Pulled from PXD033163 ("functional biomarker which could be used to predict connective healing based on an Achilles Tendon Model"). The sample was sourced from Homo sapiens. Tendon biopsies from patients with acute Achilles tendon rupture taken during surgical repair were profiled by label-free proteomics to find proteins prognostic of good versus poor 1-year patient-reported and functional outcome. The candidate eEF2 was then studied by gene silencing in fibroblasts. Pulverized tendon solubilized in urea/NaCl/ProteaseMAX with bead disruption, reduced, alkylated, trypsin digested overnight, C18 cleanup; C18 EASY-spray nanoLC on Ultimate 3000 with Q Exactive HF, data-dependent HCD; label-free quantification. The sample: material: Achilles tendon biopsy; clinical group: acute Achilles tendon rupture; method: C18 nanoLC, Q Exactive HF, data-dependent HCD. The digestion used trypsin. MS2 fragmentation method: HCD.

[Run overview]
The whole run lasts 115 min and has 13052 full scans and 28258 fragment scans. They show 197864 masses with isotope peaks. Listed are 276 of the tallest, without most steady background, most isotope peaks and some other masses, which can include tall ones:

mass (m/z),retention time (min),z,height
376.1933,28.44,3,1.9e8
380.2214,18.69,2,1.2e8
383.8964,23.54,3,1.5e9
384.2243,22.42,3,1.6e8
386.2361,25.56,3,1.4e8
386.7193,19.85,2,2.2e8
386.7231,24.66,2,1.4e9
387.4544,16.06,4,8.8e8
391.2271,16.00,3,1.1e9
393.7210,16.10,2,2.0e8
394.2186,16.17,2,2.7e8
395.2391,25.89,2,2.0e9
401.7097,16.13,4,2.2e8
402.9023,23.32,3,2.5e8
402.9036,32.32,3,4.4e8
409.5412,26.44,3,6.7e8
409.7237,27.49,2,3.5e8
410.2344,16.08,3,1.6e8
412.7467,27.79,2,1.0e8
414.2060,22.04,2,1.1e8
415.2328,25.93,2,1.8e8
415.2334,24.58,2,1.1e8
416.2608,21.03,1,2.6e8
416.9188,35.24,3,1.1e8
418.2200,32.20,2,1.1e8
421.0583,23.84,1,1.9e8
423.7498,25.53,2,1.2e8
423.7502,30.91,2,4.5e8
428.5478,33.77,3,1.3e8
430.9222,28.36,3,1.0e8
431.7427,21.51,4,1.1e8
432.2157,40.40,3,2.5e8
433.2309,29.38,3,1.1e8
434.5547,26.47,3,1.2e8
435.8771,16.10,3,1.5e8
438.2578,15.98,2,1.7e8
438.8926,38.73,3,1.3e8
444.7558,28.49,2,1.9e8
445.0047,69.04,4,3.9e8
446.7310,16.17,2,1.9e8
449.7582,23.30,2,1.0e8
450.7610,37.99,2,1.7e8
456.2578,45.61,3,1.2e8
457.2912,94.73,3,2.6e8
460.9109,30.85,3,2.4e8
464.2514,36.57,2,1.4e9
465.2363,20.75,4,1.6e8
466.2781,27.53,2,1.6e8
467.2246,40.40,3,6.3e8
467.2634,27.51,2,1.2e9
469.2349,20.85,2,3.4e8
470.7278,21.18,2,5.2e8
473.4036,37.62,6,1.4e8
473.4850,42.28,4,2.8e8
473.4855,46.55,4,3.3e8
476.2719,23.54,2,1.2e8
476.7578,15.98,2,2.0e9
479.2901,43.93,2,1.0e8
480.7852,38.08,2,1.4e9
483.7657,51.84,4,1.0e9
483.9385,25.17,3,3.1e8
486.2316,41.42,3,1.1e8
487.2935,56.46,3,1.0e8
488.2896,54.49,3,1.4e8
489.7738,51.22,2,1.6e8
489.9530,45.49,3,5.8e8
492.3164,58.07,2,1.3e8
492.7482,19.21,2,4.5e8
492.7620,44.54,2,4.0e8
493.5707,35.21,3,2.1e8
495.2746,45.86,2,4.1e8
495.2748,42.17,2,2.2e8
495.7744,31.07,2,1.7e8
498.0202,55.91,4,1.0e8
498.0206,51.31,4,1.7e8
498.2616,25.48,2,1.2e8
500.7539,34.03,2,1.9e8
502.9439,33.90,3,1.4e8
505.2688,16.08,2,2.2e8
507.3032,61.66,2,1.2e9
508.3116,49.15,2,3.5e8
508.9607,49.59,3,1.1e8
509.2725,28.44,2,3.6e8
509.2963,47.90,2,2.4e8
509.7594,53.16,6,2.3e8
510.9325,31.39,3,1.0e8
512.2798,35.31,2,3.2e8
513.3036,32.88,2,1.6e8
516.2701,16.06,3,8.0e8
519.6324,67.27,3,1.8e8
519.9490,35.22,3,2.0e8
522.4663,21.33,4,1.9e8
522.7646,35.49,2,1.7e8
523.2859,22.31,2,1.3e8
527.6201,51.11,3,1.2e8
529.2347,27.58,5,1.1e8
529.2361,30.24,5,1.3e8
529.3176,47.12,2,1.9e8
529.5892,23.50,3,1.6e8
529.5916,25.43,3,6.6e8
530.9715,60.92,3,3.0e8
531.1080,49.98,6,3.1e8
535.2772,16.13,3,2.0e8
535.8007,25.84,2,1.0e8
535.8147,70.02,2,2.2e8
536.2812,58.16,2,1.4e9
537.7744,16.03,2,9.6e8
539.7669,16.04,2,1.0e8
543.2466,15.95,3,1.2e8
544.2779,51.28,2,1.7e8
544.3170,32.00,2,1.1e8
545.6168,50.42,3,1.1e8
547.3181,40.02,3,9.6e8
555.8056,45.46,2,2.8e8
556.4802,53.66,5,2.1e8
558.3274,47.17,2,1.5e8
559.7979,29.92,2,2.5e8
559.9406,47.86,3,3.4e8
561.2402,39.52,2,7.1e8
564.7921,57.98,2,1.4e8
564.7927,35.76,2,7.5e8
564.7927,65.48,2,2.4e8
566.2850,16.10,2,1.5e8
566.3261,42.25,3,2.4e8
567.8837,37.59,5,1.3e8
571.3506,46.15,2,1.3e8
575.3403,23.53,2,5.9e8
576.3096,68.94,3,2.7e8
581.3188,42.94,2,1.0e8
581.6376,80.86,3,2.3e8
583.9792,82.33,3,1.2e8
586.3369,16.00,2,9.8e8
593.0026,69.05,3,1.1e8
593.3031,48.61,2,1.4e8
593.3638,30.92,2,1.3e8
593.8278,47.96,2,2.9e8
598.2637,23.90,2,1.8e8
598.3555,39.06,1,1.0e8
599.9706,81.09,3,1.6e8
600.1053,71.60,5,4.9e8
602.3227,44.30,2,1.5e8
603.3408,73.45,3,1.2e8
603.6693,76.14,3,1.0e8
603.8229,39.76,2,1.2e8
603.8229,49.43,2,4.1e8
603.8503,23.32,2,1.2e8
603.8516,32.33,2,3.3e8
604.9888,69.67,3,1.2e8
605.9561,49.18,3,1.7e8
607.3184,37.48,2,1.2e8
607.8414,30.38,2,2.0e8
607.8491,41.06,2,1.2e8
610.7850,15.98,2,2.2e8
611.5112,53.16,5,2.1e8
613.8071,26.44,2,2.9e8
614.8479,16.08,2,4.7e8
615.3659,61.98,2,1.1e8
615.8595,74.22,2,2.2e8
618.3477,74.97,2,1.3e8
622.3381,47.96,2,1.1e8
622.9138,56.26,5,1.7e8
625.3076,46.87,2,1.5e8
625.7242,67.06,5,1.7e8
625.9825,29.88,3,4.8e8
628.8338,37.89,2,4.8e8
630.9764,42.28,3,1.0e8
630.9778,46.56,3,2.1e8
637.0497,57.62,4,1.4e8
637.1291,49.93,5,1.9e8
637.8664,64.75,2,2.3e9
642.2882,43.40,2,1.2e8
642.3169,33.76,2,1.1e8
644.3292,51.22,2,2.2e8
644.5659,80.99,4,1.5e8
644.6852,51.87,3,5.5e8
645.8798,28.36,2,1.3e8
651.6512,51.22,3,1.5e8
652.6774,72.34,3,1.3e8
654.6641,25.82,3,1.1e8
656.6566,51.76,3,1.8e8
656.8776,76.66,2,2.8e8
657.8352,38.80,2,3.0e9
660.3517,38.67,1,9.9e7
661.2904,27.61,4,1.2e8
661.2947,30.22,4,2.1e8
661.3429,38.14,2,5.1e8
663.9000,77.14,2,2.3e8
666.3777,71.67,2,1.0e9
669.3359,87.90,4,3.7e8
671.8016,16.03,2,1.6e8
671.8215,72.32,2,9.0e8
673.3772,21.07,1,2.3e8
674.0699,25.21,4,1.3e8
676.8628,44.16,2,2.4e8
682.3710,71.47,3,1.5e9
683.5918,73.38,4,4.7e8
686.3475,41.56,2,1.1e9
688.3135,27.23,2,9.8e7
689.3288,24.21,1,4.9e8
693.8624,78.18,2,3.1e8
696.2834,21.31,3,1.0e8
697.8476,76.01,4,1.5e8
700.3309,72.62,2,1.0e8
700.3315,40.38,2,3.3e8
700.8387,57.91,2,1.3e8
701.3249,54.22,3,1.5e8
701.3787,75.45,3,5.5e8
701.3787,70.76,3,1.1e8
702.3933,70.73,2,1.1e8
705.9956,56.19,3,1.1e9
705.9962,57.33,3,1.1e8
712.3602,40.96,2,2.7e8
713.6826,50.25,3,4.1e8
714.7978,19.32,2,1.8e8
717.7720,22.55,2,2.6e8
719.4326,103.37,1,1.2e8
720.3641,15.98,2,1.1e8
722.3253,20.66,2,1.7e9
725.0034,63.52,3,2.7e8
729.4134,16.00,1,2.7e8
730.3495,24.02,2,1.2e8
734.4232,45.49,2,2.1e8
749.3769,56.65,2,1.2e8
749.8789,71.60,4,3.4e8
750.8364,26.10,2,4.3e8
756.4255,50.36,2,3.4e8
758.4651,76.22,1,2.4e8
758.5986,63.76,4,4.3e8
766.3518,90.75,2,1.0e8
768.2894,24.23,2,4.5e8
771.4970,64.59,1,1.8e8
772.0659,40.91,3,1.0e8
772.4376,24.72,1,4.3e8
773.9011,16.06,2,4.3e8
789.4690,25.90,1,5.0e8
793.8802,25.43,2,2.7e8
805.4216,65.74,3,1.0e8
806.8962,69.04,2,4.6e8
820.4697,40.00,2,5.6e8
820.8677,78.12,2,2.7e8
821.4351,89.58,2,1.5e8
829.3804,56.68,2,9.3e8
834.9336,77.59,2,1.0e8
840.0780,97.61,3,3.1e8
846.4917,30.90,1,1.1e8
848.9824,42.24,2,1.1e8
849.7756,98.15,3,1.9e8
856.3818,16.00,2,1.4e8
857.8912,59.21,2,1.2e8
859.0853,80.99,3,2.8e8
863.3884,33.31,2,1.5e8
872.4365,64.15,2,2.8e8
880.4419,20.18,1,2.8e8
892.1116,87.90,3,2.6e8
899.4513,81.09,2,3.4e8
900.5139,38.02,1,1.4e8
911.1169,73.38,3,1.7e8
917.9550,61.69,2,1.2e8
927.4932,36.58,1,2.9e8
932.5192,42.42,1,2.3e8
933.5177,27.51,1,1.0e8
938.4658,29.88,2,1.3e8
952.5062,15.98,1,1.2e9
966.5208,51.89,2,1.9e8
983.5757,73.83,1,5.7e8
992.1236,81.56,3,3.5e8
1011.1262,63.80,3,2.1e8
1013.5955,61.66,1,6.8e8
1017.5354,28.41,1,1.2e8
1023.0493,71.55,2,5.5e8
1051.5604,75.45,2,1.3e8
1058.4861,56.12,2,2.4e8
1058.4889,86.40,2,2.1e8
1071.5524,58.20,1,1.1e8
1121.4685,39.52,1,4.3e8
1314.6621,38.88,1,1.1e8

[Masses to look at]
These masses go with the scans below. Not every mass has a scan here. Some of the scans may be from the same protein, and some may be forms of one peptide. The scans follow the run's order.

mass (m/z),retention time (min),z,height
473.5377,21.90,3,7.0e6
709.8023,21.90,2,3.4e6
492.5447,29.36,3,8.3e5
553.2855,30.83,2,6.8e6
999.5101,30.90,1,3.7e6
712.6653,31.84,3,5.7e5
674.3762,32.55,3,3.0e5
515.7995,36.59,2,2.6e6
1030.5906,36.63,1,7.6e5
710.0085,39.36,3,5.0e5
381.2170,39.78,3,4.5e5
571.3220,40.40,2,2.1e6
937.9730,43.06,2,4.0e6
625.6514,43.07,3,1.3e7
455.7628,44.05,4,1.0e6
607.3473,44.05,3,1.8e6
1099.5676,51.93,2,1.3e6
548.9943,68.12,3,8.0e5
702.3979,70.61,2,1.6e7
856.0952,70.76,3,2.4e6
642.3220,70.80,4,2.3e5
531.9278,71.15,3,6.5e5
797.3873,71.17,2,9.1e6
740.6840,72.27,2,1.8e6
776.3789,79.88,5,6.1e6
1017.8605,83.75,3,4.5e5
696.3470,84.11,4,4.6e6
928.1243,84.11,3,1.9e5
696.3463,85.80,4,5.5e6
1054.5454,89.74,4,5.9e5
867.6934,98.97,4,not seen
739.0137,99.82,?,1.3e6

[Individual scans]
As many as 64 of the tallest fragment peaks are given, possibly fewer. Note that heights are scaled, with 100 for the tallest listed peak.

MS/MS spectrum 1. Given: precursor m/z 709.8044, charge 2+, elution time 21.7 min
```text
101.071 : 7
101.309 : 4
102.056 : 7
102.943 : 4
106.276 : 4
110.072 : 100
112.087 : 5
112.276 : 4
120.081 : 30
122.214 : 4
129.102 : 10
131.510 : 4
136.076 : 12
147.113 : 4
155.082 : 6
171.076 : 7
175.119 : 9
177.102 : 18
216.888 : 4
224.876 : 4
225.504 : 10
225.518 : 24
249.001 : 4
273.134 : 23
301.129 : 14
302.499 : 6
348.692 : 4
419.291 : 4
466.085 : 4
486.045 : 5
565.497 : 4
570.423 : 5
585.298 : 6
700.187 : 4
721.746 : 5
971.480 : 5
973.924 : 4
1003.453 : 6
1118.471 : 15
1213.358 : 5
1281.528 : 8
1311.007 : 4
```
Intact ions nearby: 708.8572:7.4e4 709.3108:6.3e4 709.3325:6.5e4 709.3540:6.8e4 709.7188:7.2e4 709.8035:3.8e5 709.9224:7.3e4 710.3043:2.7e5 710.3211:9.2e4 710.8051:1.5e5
Fragment assignments:
175.119  y1 +R
1003.453  y9
1118.471  y10 +D
1281.528  y11 +Y
301.129  b2 +HY
273.134  a2
102.056  imm E
110.072  imm H
112.087  imm R-NH3
120.081  imm F
136.076  imm Y
Matches: {"HYDGSYSTFGER": "highly likely, 90%"}

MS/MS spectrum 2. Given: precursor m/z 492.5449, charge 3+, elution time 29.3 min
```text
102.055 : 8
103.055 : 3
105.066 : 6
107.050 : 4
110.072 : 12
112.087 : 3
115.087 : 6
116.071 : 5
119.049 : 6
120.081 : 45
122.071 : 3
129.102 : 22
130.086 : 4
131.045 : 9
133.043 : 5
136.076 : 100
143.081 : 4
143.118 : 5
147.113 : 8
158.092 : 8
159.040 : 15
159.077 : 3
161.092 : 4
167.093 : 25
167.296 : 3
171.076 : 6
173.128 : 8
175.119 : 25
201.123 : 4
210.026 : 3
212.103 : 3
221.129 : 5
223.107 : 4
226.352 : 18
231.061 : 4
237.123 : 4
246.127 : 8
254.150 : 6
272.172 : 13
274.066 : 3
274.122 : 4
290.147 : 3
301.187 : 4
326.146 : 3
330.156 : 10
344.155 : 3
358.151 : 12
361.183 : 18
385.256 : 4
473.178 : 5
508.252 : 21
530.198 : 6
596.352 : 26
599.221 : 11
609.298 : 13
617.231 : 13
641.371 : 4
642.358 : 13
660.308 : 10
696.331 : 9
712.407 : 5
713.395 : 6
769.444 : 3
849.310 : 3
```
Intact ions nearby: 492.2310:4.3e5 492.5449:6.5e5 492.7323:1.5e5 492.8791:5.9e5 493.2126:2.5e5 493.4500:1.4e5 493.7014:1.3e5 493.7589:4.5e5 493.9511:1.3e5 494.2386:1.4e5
Fragment assignments:
175.119  y1 +R
361.183  y3 +GE
508.252  y4 +F
609.298  y5 +T
696.331  y6 +S
358.151  b2 +(+57.02)-HY
473.178  b3 +D
530.198  b4 +G
617.231  b5 +S
158.092  y1-NH3
344.155  y3-NH3
599.221  b5-H2O
849.310  b7-H2O
167.093  a1
330.156  a2
102.055  imm E
110.072  imm H
112.087  imm R-NH3
120.081  imm F
136.076  imm Y
Matches: {"(+57.02)-HYDGSYSTFGER": "about even, 55%", "H(+57.02)YDGSYSTFGER": "less likely, 15%", "another sequence or form": "less likely, 30%"}
The fragments leave the site open.

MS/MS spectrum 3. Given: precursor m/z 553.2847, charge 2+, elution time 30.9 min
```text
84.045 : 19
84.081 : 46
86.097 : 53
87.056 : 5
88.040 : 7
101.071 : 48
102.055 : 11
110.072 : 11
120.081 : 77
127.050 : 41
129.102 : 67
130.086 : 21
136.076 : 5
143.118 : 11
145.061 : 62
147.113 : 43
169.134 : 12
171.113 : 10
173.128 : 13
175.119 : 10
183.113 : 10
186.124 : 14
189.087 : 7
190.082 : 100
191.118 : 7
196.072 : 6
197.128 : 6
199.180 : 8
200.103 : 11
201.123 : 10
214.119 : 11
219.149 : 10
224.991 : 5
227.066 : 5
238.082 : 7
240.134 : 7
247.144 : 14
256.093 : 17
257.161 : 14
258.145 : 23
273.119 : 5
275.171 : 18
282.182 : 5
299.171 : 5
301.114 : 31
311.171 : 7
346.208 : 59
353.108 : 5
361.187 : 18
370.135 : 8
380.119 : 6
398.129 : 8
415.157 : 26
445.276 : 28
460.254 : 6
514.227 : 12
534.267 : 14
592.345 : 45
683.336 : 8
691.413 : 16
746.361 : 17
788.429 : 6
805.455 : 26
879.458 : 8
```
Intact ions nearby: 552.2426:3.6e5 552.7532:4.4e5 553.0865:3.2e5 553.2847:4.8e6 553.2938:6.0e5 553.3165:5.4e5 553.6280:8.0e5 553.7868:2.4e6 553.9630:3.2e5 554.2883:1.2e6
Fragment assignments:
147.113  y1 +K
275.171  y2 +Q
346.208  y3 +A
445.276  y4 +V
592.345  y5 +F
691.413  y6 +V
805.455  y7 +N
301.114  b2 +(+57.02)-DQ
415.157  b3 +N
514.227  b4 +V
129.102  y1-H2O
130.086  y1-NH3
257.161  y2-H2O
258.145  y2-NH3
788.429  y7-NH3
398.129  b3-NH3
145.061  a1
273.119  a2
143.118  int. VA-CO
171.113  int. VA
186.124  int. NV-CO
200.103  int. AQ
214.119  int. NV
219.149  int. VF-CO
247.144  int. VF
299.171  int. VAQ
361.187  int. NVF
460.254  int. NVFV
84.045  imm Q-NH3
84.081  imm K-NH3
87.056  imm N
88.040  imm D
101.071  imm Q
120.081  imm F
Matches: {"(+57.02)-DQNVFVAQK": "more likely than not, 70%", "another sequence or form": "less likely, 30%"}

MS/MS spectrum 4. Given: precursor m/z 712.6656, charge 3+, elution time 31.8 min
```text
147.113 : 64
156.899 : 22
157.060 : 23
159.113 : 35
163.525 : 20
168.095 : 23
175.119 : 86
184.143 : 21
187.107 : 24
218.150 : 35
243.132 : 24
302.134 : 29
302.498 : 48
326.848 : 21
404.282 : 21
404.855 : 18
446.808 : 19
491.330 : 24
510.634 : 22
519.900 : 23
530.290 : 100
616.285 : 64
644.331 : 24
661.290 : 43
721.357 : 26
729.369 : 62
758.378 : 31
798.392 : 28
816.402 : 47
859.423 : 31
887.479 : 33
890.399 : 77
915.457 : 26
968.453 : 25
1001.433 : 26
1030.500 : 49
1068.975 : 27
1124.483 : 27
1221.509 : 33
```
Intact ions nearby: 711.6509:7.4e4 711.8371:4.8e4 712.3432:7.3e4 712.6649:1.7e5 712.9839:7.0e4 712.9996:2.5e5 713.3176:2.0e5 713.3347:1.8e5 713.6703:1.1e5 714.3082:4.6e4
Fragment assignments:
147.113  y1 +K
218.150  y2 +A
530.290  y5 +PSQ
644.331  y6 +N
758.378  y7 +N
859.423  y8 +T
1221.509  y11 +DC(+57.02)S
616.285  b4
729.369  b5 +L
816.402  b6 +S
915.457  b7 +V
1030.500  b8 +D
798.392  b6-H2O
887.479  a7
159.113  int. SV-CO
187.107  int. SV
243.132  int. EI
302.134  int. SVD
Matches: {"(+57.02)-C(+57.02)REILSVDC(+57.02)STNNPSQAK": "more likely than not, 70%", "another sequence or form": "less likely, 30%"}

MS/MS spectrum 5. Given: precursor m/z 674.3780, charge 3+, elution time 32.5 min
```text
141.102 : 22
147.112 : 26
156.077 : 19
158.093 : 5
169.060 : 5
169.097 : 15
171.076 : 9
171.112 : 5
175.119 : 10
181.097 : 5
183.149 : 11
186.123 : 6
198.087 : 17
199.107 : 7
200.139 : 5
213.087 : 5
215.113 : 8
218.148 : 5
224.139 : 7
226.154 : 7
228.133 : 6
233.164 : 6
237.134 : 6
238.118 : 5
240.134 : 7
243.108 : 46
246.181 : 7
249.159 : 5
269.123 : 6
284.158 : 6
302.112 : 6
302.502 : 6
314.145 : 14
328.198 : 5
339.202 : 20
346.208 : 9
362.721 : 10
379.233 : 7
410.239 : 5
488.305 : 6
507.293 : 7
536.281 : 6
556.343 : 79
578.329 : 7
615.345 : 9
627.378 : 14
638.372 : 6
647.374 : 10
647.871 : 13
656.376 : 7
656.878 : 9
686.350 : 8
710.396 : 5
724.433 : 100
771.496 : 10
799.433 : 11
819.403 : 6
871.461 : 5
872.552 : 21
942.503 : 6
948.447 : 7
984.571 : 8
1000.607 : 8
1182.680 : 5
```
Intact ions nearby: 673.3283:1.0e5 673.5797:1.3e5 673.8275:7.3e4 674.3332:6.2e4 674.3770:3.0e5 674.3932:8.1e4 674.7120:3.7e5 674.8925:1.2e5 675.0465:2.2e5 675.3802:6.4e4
Fragment assignments:
147.112  y1 +K
218.148  y2 +A
346.208  y3 +Q
556.343  y5 +PI
627.378  y6 +A
724.433  y7 +P
362.721  y7(2+)
1182.680  y11
243.108  b2 +(+57.02)-AN
314.145  b3 +A
200.139  y2-H2O
328.198  y3-H2O
215.113  a2
141.102  int. PA-CO
169.097  int. PA
171.112  int. PT-CO
181.097  int. PT-H2O
186.123  int. GK
199.107  int. PT
213.087  int. DP
226.154  int. KP
339.202  int. PIQ
379.233  int. IPAP
410.239  int. APIQ
507.293  int. PAPIQ
578.329  int. PAPIQA
686.350  int. PKDPTF
Matches: {"(+57.02)-ANAGKPKDPTFIPAPIQAK": "more likely than not, 75%", "another sequence or form": "less likely, 25%"}

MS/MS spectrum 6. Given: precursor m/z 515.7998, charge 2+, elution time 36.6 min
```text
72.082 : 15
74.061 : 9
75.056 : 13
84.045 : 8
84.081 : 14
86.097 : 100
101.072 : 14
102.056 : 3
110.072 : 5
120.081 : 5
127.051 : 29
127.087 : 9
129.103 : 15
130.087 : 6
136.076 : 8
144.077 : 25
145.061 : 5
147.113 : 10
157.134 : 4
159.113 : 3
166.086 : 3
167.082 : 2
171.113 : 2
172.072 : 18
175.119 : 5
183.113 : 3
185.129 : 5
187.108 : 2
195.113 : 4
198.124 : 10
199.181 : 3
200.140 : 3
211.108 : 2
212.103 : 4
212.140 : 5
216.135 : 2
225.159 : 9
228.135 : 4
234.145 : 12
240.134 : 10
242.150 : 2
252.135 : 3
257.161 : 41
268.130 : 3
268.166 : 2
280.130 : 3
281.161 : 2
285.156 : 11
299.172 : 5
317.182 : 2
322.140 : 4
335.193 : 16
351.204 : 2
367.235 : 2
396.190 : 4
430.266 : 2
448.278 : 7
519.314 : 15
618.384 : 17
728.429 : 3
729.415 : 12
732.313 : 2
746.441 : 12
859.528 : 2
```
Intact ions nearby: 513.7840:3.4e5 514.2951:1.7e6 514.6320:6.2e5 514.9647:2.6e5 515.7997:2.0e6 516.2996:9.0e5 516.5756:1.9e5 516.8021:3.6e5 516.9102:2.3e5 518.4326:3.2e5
Fragment assignments:
147.113  y1 +K
234.145  y2 +S
335.193  y3 +T
448.278  y4 +L
519.314  y5 +A
618.384  y6 +V
746.441  y7 +Q
859.528  y8 +L
430.266  y8(2+)
172.072  b1 +(+57.02)-N
285.156  b2 +L
129.103  y1-H2O
130.087  y1-NH3
216.135  y2-H2O
317.182  y3-H2O
728.429  y7-H2O
729.415  y7-NH3
268.130  b2-NH3
396.190  b3-NH3
144.077  a1
257.161  a2
157.134  int. AL-CO
171.113  int. VA
185.129  int. AL
200.140  int. QV-CO
228.135  int. QV
242.150  int. LQ
299.172  int. QVA
72.082  imm V
74.061  imm T
84.045  imm Q-NH3
84.081  imm K-NH3
86.097  imm L/I
101.072  imm Q
Matches: {"(+57.02)-NLQVALTSK": "highly likely, 85%", "another sequence or form": "less likely, 15%"}

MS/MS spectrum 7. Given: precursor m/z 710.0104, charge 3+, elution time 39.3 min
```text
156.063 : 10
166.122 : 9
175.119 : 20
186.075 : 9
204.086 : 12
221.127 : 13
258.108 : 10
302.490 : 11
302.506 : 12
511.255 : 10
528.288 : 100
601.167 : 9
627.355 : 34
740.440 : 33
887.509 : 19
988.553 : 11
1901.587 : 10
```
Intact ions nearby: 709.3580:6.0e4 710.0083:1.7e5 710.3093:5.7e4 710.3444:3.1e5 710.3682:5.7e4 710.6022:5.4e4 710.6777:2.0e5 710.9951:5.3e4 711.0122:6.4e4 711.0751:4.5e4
Fragment assignments:
175.119  y1 +R
528.288  y4 +PQQ
627.355  y5 +V
740.440  y6 +I
887.509  y7 +F
988.553  y8 +T
258.108  b3 +AGE
Matches: {"AGESQDKC(+57.02)TYTFIVPQQR": "highly likely, 90%"}

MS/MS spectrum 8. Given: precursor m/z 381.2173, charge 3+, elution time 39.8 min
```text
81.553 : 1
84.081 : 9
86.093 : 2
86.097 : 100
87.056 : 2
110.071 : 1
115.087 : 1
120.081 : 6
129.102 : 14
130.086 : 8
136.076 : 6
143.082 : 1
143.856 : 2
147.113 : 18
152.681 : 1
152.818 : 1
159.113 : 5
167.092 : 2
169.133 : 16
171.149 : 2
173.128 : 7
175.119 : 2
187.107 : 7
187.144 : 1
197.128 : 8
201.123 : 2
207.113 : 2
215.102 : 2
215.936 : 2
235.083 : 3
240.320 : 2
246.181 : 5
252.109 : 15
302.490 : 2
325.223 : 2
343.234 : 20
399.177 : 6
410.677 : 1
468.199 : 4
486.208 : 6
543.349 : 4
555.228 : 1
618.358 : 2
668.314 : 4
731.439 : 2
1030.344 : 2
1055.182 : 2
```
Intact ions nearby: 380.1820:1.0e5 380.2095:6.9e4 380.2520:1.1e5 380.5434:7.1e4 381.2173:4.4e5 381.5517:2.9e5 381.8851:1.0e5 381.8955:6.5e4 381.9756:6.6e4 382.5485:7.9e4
Fragment assignments:
147.113  y1 +K
246.181  y2 +V
343.234  y3 +P
543.349  y5 +SI
252.109  b2 +(+57.02)-GH
399.177  b3 +F
486.208  b4 +S
129.102  y1-H2O
130.086  y1-NH3
325.223  y3-H2O
468.199  b4-H2O
668.314  b6-H2O
87.056  a1
169.133  int. PV-CO
173.128  int. SI-CO
197.128  int. PV
201.123  int. SI
84.081  imm K-NH3
86.097  imm L/I
110.071  imm H
120.081  imm F
Matches: {"(+57.02)-GHFSISIPVK": "about even, 55%", "GH(+57.02)FSISIPVK": "less likely, 20%", "another sequence or form": "less likely, 25%"}
The fragments leave the site open.

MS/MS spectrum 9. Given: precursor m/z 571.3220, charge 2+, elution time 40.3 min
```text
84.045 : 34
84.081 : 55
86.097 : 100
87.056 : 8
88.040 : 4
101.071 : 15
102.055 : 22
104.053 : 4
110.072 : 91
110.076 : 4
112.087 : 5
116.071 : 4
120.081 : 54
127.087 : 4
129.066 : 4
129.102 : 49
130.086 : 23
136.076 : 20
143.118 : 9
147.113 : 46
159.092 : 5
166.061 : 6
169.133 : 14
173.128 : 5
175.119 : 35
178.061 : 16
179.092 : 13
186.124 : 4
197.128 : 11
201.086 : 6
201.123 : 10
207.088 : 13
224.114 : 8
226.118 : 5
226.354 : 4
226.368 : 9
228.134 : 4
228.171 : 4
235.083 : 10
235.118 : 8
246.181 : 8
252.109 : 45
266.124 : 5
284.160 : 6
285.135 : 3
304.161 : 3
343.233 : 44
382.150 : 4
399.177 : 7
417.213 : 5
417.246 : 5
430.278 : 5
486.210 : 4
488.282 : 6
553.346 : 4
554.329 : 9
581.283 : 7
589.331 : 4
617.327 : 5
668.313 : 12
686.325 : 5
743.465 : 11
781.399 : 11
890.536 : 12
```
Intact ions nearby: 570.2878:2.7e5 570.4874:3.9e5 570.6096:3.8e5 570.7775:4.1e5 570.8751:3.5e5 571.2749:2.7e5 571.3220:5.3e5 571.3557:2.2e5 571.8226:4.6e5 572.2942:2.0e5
Fragment assignments:
147.113  y1 +K
246.181  y2 +V
343.233  y3 +P
743.465  y7
890.536  y8 +F
252.109  b2 +(+57.02)-GH
399.177  b3 +F
486.210  b4 +S
686.325  b6 +IS
129.102  y1-H2O
130.086  y1-NH3
228.171  y2-H2O
581.283  b5-H2O
668.313  b6-H2O
781.399  b7-H2O
87.056  a1
224.114  a2
169.133  int. PV-CO
173.128  int. SI-CO
197.128  int. PV
201.123  int. SI
285.135  int. HF
84.081  imm K-NH3
86.097  imm L/I
110.072  imm H
120.081  imm F
Matches: {"(+57.02)-GHFSISIPVK": "less likely, 35%", "GH(+57.02)FSISIPVK": "less likely, 35%", "another sequence or form": "less likely, 30%"}
The fragments leave the site open.

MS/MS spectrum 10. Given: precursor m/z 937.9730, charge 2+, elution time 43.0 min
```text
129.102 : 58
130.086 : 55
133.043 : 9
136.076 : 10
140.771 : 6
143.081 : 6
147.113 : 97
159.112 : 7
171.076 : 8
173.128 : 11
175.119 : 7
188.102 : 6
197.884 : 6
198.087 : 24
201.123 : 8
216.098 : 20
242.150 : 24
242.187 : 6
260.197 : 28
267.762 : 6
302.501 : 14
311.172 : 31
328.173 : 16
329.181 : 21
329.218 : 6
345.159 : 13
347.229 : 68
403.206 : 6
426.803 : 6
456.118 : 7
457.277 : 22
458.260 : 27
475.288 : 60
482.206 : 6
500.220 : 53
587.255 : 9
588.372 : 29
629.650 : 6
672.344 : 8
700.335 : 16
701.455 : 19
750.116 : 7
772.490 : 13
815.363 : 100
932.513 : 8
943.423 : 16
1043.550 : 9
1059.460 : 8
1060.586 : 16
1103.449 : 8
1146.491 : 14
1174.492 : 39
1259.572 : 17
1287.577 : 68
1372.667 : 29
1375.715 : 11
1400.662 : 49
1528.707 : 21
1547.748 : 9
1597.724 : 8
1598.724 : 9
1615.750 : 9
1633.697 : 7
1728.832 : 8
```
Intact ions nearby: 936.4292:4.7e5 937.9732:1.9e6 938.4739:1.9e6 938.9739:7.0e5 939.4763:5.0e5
Fragment assignments:
147.113  y1 +K
260.197  y2 +I
347.229  y3 +S
475.288  y4 +Q
588.372  y5 +I
701.455  y6 +L
772.490  y7 +A
932.513  y8 +C(+57.02)
1060.586  y9 +Q
1375.715  y12 +SID
328.173  b3 +GNR
500.220  b5 +GD
587.255  b6 +S
700.335  b7 +I
815.363  b8 +D
943.423  b9 +Q
1103.449  b10 +C(+57.02)
1174.492  b11 +A
1287.577  b12 +L
1400.662  b13 +I
1528.707  b14 +Q
1615.750  b15 +S
1728.832  b16 +I
129.102  y1-H2O
130.086  y1-NH3
242.187  y2-H2O
329.218  y3-H2O
457.277  y4-H2O
458.260  y4-NH3
1043.550  y9-NH3
482.206  b5-H2O
1597.724  b15-H2O
1598.724  b15-NH3
672.344  a7
1146.491  a11
1259.572  a12
1372.667  a13
173.128  int. SI-CO
188.102  int. QS-CO
198.087  int. QS-H2O
201.123  int. SI
216.098  int. QS
242.150  int. IQ
311.172  int. IQS-H2O
329.181  int. IQS
345.159  int. C(+57.02)AL
133.043  imm C(cam)
Matches: {"GNRGDSIDQC(+57.02)ALIQSIK": "almost certain, 99%"}

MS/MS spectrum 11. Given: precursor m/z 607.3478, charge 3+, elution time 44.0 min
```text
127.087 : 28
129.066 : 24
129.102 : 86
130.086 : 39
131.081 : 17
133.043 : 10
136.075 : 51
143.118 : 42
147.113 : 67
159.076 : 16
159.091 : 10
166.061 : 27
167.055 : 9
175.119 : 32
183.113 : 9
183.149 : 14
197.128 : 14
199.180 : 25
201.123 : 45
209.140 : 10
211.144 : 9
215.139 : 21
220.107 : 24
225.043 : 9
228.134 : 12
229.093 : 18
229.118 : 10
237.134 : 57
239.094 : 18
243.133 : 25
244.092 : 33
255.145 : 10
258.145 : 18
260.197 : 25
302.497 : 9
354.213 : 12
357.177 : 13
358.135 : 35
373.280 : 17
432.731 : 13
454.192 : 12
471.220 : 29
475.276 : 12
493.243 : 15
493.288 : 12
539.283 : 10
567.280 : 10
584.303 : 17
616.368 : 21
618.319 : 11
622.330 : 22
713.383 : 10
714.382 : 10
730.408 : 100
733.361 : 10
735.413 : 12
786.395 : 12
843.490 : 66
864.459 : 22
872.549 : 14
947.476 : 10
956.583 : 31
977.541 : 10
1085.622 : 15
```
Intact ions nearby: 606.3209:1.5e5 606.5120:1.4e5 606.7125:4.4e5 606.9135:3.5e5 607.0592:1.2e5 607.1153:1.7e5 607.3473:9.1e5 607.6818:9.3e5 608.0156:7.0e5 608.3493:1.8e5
Fragment assignments:
147.113  y1 +K
260.197  y2 +L
373.280  y3 +L
616.368  y5 +NE
730.408  y6 +N
843.490  y7 +L
956.583  y8 +L
1085.622  y9 +E
237.134  b2 +VH
493.288  b4 +KQ
622.330  b5 +E
735.413  b6 +L
864.459  b7 +E
432.731  b7(2+)
977.541  b8 +L
129.102  y1-H2O
130.086  y1-NH3
713.383  y6-NH3
475.276  b4-H2O
209.140  a2
357.177  int. NEL
358.135  int. NNE
471.220  int. LNNE
Matches: {"VHKQELELLNNELLK": "almost certain, 99%"}

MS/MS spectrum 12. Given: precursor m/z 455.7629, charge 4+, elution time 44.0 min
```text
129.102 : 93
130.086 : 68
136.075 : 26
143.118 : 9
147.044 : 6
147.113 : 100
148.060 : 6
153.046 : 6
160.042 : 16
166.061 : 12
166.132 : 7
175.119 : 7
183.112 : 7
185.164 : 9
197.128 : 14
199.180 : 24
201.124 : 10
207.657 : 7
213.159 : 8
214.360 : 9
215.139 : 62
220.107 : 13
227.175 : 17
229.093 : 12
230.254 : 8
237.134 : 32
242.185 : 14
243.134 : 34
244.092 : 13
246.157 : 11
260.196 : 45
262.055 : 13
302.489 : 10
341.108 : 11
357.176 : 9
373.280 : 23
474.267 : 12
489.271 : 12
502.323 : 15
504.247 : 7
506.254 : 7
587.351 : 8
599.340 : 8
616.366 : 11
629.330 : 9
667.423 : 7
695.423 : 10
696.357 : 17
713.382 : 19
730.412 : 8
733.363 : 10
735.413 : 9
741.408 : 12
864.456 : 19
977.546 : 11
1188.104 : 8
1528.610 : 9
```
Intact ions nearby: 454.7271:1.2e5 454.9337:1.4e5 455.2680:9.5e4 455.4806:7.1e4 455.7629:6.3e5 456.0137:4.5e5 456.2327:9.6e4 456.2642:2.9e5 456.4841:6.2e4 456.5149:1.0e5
Same neutral mass as scan 11, at another charge and at about the same time. Recurring here: that scan's b6, b7, b8, y1, y2, y3, y5 and y6.
Fragment assignments:
147.113  y1 +K
260.196  y2 +L
373.280  y3 +L
502.323  y4 +E
616.366  y5 +N
730.412  y6 +N
237.134  b2 +VH
735.413  b6
864.456  b7 +E
977.546  b8 +L
489.271  b8(2+)
129.102  y1-H2O
130.086  y1-NH3
242.185  y2-H2O
599.340  y5-NH3
713.382  y6-NH3
357.176  int. NEL
Matches: {"VHKQELELLNNELLK": "almost certain, 99%"}

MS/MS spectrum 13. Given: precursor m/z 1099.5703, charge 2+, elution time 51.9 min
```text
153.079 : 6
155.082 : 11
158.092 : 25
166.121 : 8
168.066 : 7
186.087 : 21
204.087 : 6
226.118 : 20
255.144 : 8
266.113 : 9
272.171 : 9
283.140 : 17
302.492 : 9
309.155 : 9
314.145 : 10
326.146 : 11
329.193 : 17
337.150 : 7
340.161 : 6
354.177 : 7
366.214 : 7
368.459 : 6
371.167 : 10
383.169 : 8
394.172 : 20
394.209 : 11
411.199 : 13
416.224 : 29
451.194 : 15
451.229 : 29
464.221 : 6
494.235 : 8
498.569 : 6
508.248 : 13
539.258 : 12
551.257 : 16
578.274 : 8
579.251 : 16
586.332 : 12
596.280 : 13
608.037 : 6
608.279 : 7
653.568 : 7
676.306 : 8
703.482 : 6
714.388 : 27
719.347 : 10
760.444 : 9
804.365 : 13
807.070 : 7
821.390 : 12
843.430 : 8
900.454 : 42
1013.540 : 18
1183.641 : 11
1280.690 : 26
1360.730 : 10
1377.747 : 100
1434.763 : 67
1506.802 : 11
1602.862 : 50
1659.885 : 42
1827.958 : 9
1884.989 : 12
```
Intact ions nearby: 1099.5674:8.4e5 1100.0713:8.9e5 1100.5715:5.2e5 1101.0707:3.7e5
Fragment assignments:
272.171  y2 +PR
329.193  y3 +G
416.224  y4 +S
586.332  y6 +GI
714.388  y7 +Q
843.430  y8 +E
900.454  y9 +G
1013.540  y10 +I
1183.641  y12 +GL
1280.690  y13 +P
1377.747  y14 +P
1434.763  y15 +G
1602.862  y17 +PA
1659.885  y18 +G
1827.958  y20 +PA
1884.989  y21 +G
186.087  b2 +(+57.02)-GA
314.145  b3 +Q
371.167  b4 +G
539.258  b6 +PA
596.280  b7 +G
821.390  b10 +PAG
255.144  y2-NH3
1360.730  y14-NH3
451.194  b5-NH3
579.251  b7-NH3
676.306  b8-NH3
804.365  b10-NH3
158.092  a2
155.082  int. GP
226.118  int. GPA
283.140  int. QGP
309.155  int. GPPG
354.177  int. AQGP
394.209  int. PAGPA
451.229  int. PAGPAG
Matches: {"(+57.02)-GAQGPAGPAGPPGLIGEQGISGPR": "less likely, 30%", "another sequence or form": "more likely than not, 70%"}

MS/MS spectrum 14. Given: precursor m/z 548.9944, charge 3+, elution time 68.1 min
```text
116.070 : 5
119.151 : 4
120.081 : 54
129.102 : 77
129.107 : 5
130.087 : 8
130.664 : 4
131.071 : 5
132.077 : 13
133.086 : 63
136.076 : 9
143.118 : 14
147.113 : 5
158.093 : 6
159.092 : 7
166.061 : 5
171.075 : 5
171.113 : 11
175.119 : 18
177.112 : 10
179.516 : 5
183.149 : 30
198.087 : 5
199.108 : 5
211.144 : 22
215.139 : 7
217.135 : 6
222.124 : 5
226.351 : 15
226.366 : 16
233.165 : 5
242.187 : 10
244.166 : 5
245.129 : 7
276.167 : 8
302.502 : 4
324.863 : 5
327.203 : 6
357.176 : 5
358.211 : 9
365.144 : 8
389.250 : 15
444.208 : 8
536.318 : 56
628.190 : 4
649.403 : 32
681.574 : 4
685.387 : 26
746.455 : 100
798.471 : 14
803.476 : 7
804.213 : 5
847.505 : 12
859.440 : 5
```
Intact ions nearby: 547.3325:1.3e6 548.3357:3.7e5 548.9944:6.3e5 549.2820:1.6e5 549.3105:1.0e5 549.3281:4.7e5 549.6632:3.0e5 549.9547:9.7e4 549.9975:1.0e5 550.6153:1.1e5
Fragment assignments:
175.119  y1 +R
276.167  y2 +T
389.250  y3 +L
536.318  y4 +F
649.403  y5 +L
746.455  y6 +P
847.505  y7 +T
242.187  b2 +LK
685.387  b7
798.471  b8 +I
158.093  y1-NH3
143.118  int. GI-CO
171.113  int. GI
183.149  int. PL-CO
199.108  int. TP
211.144  int. PL
215.139  int. IT
357.176  int. DAGI
358.211  int. PLF
120.081  imm F
Matches: {"LKLSDAGITPLFLTR": "almost certain, 99%"}

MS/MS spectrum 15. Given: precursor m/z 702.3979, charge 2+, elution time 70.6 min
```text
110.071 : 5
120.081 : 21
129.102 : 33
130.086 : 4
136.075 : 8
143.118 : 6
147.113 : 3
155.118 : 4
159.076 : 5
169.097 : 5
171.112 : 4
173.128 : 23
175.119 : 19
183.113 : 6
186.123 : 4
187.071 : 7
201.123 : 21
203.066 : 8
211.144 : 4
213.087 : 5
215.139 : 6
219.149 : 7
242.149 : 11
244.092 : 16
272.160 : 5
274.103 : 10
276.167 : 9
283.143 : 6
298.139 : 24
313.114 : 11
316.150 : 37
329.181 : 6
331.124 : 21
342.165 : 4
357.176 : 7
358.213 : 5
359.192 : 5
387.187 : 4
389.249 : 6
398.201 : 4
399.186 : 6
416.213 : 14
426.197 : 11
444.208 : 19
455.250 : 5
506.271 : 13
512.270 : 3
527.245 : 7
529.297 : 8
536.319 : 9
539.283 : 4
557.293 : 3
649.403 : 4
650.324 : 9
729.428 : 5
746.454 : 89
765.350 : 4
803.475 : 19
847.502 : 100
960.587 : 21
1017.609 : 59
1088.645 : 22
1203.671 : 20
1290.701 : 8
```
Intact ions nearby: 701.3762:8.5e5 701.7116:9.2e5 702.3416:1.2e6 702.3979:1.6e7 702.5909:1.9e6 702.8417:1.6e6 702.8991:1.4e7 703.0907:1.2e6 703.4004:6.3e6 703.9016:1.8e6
Against scan 14, this peptide measures about 241.18 Da lighter. Shared peaks include scan 14's y1, y2, y3, y4, y5, y6 and y7. Shifted by that mass: scan 14's b7 to 444.208 (b5 here), b8 to 557.293 (b6 here).
Fragment assignments:
175.119  y1 +R
276.167  y2 +T
389.249  y3 +L
536.319  y4 +F
649.403  y5 +L
746.454  y6 +P
847.502  y7 +T
960.587  y8 +I
1017.609  y9 +G
1088.645  y10 +A
1203.671  y11 +D
1290.701  y12 +S
201.123  b2 +LS
316.150  b3 +D
387.187  b4 +A
444.208  b5 +G
557.293  b6 +I
729.428  y6-NH3
183.113  b2-H2O
298.139  b3-H2O
426.197  b5-H2O
539.283  b6-H2O
173.128  a2
359.192  a4
416.213  a5
529.297  a6
143.118  int. GI-CO
159.076  int. DA-CO
171.112  int. GI
187.071  int. DA
203.066  int. SD
211.144  int. PL
215.139  int. IT
242.149  int. AGI
244.092  int. DAG
272.160  int. GIT
274.103  int. SDA
331.124  int. SDAG
357.176  int. DAGI
358.213  int. PLF
120.081  imm F
Matches: {"LSDAGITPLFLTR": "almost certain, 99%"}

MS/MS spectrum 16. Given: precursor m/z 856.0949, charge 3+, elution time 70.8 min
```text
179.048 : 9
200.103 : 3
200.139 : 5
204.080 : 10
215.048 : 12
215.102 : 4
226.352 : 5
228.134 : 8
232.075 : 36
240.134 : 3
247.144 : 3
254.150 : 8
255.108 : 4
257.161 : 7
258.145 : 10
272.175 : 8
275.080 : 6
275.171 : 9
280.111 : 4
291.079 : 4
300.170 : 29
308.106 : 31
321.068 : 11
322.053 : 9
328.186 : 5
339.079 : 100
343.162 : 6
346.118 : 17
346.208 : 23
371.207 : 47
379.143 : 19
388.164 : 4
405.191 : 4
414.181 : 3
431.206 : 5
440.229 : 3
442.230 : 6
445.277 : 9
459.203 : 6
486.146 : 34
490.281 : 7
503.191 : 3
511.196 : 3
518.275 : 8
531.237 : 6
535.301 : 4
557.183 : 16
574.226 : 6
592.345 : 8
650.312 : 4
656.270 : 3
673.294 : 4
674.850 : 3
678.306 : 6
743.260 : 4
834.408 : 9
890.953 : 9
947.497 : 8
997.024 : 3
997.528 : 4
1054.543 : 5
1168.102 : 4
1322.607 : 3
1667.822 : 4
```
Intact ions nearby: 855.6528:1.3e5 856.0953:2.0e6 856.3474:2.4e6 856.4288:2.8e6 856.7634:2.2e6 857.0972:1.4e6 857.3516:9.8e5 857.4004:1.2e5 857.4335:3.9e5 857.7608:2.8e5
Fragment assignments:
275.171  y2 +QK
346.208  y3 +A
445.277  y4 +V
592.345  y5 +F
674.850  y12(2+)
1667.822  y15 +GFD
834.408  y15(2+)
890.953  y16(2+) +L
947.497  y17(2+) +I
997.024  y18(2+) +V
1054.543  y19(2+) +D
1168.102  y21(2+) +NL
232.075  b2 +AC(+57.02)
346.118  b3 +N
459.203  b4 +L
574.226  b5 +D
673.294  b6 +V
257.161  y2-H2O
258.145  y2-NH3
656.270  b6-NH3
204.080  a2
431.206  a4
328.186  int. LDV
343.162  int. NLD
388.164  int. C(+57.02)NL
442.230  int. NLDV
503.191  int. C(+57.02)NLD
997.528  y18(2+) iso1
Matches: {"AC(+57.02)NLDVILGFDGSRDQNVFVAQK": "almost certain, 99%"}

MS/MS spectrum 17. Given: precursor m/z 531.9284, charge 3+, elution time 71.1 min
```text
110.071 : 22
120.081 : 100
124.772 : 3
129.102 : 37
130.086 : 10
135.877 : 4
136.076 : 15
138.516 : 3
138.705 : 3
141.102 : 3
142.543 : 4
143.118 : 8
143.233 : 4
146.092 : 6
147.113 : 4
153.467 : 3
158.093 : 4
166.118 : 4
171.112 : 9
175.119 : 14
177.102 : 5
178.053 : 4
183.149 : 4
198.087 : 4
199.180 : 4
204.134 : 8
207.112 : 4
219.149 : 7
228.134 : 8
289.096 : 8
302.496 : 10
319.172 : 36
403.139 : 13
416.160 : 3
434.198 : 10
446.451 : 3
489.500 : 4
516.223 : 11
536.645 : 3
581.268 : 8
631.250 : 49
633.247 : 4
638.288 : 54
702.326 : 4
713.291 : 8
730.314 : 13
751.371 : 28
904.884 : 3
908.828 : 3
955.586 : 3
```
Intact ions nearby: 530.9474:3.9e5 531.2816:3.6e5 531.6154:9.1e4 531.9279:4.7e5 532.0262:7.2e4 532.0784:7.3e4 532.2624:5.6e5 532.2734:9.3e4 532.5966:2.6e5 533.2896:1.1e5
Fragment assignments:
175.119  y1 +R
319.172  y3 +GS
434.198  y4 +D
581.268  y5 +F
638.288  y6 +G
751.371  y7 +L
289.096  b2 +(+57.02)-AC(+57.02)
403.139  b3 +N
516.223  b4 +L
631.250  b5 +D
730.314  b6 +V
158.093  y1-NH3
713.291  b6-NH3
702.326  a6
143.118  int. LG-CO
171.112  int. LG
228.134  int. NL
120.081  imm F
Matches: {"(+57.02)-AC(+57.02)NLDVILGFDGSR": "highly likely, 90%"}

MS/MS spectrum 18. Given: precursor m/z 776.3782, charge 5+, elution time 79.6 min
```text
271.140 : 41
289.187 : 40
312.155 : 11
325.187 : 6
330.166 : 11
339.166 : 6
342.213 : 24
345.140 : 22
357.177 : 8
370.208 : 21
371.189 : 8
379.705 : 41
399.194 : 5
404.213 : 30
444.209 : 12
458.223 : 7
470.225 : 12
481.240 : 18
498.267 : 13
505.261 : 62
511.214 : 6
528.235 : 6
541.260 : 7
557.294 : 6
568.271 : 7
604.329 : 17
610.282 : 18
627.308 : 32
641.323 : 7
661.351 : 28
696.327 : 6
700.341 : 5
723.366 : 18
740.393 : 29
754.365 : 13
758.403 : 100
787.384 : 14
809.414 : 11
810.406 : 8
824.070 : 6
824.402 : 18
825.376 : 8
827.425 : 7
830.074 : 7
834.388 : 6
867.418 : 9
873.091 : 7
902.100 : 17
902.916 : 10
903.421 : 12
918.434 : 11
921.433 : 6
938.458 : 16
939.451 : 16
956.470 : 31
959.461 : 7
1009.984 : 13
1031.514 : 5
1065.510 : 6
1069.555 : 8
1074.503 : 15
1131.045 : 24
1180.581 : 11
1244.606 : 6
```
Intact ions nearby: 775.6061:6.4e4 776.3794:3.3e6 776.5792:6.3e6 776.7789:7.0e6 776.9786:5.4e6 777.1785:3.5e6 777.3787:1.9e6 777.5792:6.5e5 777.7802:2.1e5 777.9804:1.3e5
Fragment assignments: -
Matches: no peptide assigned

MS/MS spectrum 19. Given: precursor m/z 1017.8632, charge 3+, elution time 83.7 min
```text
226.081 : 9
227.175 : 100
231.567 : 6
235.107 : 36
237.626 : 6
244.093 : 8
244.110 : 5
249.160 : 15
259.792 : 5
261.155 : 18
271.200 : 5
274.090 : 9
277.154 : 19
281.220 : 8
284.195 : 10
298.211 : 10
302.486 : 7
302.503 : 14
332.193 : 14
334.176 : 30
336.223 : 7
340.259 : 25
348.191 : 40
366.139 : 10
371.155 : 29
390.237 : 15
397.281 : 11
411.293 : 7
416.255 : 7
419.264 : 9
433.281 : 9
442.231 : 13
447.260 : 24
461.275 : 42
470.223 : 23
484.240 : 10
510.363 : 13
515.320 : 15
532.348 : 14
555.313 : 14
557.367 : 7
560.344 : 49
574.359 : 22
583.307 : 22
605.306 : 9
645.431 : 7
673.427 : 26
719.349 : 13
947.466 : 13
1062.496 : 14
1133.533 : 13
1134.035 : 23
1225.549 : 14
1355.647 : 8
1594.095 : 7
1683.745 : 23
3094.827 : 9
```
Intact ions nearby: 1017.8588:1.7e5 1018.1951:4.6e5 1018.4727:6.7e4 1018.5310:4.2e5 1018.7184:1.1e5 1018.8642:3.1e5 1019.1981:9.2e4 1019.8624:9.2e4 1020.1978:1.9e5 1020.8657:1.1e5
Fragment assignments:
261.155  y2 +NK
332.193  y3 +A
605.306  y5 +C(+57.02)L
719.349  y6 +N
947.466  y8 +VE
1062.496  y9 +D
1225.549  y10 +Y
1133.533  y21(2+)
227.175  b2 +LL
340.259  b3 +I
574.359  b5 +YA
673.427  b6 +V
645.431  a6
284.195  int. AVL
334.176  int. YAV
348.191  int. IYA
371.155  int. PTGD
390.237  int. LIY
447.260  int. IYAV
461.275  int. LIYA
470.223  int. PTGDV
583.307  int. PTGDVI
1134.035  y21(2+) iso1
Matches: {"LLIYAVLPTGDVIGDSAKYDVENC(+57.02)LANK": "highly likely, 90%"}

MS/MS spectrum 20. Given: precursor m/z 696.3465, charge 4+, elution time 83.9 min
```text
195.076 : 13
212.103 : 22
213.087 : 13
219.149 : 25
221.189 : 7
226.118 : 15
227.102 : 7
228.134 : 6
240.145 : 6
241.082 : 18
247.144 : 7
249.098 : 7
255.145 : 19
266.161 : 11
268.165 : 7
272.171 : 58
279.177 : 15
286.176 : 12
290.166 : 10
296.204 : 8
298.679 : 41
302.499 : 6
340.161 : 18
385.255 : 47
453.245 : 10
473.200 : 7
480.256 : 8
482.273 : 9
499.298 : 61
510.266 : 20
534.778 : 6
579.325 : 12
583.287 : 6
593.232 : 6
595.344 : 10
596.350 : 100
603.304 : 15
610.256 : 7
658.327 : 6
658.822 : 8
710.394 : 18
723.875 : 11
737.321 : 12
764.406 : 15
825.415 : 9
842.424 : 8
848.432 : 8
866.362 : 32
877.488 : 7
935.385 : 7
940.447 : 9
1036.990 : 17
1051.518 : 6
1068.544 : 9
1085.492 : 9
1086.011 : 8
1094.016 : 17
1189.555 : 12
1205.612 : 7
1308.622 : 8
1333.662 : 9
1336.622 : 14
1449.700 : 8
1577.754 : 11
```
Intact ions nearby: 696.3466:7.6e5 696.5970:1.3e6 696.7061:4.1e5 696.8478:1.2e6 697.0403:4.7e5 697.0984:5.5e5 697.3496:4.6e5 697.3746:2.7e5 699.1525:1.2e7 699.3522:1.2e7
Fragment assignments:
272.171  y2 +PR
1189.555  y11
1336.622  y12 +F
1094.016  y20(2+)
499.298  b4
596.350  b5 +P
255.145  y2-NH3
1085.492  y10-NH3
Matches: {"(+42.01)-MLVLPSPC(+57.02)PQPLAFSSVETMEGPPR": "highly likely, 90%"}

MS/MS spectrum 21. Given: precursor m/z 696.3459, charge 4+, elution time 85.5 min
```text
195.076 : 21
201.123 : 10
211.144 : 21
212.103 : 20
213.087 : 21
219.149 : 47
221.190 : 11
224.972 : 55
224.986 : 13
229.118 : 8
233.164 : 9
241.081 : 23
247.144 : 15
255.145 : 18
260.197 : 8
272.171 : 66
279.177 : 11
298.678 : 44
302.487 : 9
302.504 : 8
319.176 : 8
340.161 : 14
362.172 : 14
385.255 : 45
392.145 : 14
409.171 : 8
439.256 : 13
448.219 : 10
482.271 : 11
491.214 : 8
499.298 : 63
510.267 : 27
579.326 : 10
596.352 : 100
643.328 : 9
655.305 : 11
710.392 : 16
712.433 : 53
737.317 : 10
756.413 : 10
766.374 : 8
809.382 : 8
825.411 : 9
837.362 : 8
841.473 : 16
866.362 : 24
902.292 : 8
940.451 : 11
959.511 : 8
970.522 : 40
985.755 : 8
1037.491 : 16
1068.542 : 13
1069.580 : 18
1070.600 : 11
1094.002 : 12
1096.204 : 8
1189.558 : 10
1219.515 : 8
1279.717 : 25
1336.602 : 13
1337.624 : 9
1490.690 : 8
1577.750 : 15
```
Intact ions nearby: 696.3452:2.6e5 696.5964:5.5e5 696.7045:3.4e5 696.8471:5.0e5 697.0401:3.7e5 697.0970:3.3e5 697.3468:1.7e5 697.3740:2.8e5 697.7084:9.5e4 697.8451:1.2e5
The same precursor as scan 20, but 2 min later. Recurring here: scan 20's b4, b5, y2, y11, y12 and y20(2+).
Fragment assignments:
272.171  y2 +PR
1189.558  y11
1336.602  y12 +F
1094.002  y20(2+)
499.298  b4
596.352  b5 +P
940.451  b8 +SPC(+57.02)
255.145  y2-NH3
Matches: {"(+42.01)-MLVLPSPC(+57.02)PQPLAFSSVETMEGPPR": "highly likely, 90%"}

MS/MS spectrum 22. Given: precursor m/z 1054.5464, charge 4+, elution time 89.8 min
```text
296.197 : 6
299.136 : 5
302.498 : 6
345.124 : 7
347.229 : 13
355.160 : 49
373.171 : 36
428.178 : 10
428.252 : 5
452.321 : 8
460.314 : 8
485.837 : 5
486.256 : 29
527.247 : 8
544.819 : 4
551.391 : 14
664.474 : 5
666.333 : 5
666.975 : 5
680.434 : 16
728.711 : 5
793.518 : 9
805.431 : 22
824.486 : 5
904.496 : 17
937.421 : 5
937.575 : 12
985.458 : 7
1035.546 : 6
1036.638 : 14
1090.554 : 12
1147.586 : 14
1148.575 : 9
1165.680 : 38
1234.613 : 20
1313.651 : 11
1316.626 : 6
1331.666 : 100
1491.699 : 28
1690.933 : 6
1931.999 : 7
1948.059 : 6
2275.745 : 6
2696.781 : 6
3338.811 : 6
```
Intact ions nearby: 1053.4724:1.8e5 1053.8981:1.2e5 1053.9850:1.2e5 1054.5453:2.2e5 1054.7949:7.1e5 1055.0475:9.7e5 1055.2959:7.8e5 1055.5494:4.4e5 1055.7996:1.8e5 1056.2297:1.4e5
Fragment assignments:
347.229  y3 +SLK
460.314  y4 +L
805.431  y7 +SEE
904.496  y8 +V
1090.554  y10 +GE
1147.586  y11 +G
1234.613  y12 +S
1331.666  y13 +P
666.333  y13(2+)
1491.699  y14 +C(+57.02)
373.171  b3 +(+57.02)-DTV
486.256  b4 +I
824.486  b7 +KPL
937.575  b8 +L
1036.638  b9 +V
1165.680  b10 +E
1690.933  b15
1948.059  b17 +KE
1313.651  y13-H2O
355.160  b3-H2O
299.136  int. PSGG
345.124  int. C(+57.02)PS
428.178  int. PSGGE
428.252  int. GLEK
452.321  int. IKPL
527.247  int. PSGGEV
Matches: {"(+57.02)-DTVIKPLLVEPEGLEKETTFNSLLC(+57.02)PSGGEVSEELSLK": "less likely, 35%", "another sequence or form": "more likely than not, 65%"}

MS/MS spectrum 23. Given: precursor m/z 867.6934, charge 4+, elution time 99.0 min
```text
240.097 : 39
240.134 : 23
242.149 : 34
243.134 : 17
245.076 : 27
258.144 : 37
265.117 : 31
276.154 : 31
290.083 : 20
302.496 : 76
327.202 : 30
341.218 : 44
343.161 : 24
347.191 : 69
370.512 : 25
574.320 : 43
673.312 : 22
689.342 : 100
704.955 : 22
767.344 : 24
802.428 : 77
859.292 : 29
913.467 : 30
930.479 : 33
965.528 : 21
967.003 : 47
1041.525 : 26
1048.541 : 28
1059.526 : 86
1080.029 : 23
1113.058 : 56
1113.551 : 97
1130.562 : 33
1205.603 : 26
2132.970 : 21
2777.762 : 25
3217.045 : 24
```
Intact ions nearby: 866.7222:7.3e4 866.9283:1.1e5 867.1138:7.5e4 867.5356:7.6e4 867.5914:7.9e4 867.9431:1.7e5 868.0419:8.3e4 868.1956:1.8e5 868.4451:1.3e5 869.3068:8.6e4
Fragment assignments:
276.154  y2 +EK
347.191  y3 +A
574.320  y5 +NI
689.342  y6 +D
802.428  y7 +L
930.479  y8 +Q
1059.526  y9 +E
1130.562  y10 +A
967.003  b16(2+)
1048.541  b17(2+) +Y
1113.058  b18(2+) +E
258.144  y2-H2O
913.467  y8-NH3
1041.525  y9-H2O
1113.551  y10-NH3
242.149  int. QL
243.134  int. EL
341.218  int. LNL
343.161  int. LDN
Matches: {"GFMYDRPLRLNLLDLDYELAEQLDNIAEK": "highly likely, 90%"}

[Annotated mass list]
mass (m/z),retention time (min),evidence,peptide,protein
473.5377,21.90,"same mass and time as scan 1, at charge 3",HYDGSYSTFGER,A2M
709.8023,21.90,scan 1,HYDGSYSTFGER,A2M
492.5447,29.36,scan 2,(+57.02)-HYDGSYSTFGER (uncertain),"A2M, if the peptide is right"
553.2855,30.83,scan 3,(+57.02)-DQNVFVAQK (uncertain),"COL6A3, if the peptide is right"
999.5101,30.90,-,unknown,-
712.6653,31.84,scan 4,(+57.02)-C(+57.02)REILSVDC(+57.02)STNNPSQAK (uncertain),"CLU, if the peptide is right"
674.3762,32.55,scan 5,(+57.02)-ANAGKPKDPTFIPAPIQAK (uncertain),"AGT, if the peptide is right"
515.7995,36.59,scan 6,(+57.02)-NLQVALTSK,COL6A3
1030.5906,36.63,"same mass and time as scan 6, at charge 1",(+57.02)-NLQVALTSK,COL6A3
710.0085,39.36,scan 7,AGESQDKC(+57.02)TYTFIVPQQR,ANGPTL2
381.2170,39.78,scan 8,(+57.02)-GHFSISIPVK (uncertain),"A2M, if the peptide is right"
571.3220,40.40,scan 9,(+57.02)-GHFSISIPVK (only a guess),"A2M, if the peptide is right"
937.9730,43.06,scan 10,GNRGDSIDQC(+57.02)ALIQSIK,COL6A3
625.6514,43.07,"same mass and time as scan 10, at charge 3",GNRGDSIDQC(+57.02)ALIQSIK,COL6A3
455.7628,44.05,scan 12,VHKQELELLNNELLK,ANGPTL2
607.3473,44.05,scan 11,VHKQELELLNNELLK,ANGPTL2
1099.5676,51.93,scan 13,(+57.02)-GAQGPAGPAGPPGLIGEQGISGPR (only a guess),"COL6A3, if the peptide is right"
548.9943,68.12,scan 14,LKLSDAGITPLFLTR,COL6A3
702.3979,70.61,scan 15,LSDAGITPLFLTR,COL6A3
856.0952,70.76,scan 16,AC(+57.02)NLDVILGFDGSRDQNVFVAQK,COL6A3
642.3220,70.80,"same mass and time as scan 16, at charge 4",AC(+57.02)NLDVILGFDGSRDQNVFVAQK,COL6A3
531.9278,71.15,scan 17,(+57.02)-AC(+57.02)NLDVILGFDGSR,COL6A3
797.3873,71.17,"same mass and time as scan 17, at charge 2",(+57.02)-AC(+57.02)NLDVILGFDGSR,COL6A3
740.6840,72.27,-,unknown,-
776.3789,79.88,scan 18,unknown,-
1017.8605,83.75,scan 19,LLIYAVLPTGDVIGDSAKYDVENC(+57.02)LANK,A2M
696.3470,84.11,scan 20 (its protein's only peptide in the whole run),(+42.01)-MLVLPSPC(+57.02)PQPLAFSSVETMEGPPR,ZNF581 (rests on one peptide)
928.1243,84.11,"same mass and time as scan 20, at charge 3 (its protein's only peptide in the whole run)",(+42.01)-MLVLPSPC(+57.02)PQPLAFSSVETMEGPPR,ZNF581 (rests on one peptide)
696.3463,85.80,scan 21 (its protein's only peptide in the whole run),(+42.01)-MLVLPSPC(+57.02)PQPLAFSSVETMEGPPR,ZNF581 (rests on one peptide)
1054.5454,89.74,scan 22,(+57.02)-DTVIKPLLVEPEGLEKETTFNSLLC(+57.02)PSGGEVSEELSLK (only a guess),"A2M, if the peptide is right"
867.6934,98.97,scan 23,GFMYDRPLRLNLLDLDYELAEQLDNIAEK,COL6A3
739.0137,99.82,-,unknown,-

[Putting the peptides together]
- Scans 1 and 19: 2 peptides of Alpha-2-macroglobulin (A2M, P01023). These scans cover residues 540-567 and 1020-1031 of its 1474 residues. Scans 2, 8, 9 and 22 may belong here too.
- Scans 6, 10, 14, 15, 16, 17 and 23: 7 peptides of Collagen alpha-3(VI) chain (COL6A3, P12111). These scans cover residues 1834-1856, 1999-2027, 2368-2384, 2475-2483 and 2531-2545 of its 3177 residues. Scans 3 and 13 may belong here too.
- Scans 7, 11 and 12: 2 peptides of Angiopoietin-related protein 2 (ANGPTL2, Q9UKU9). These scans cover residues 47-64 and 84-98 of its 493 residues.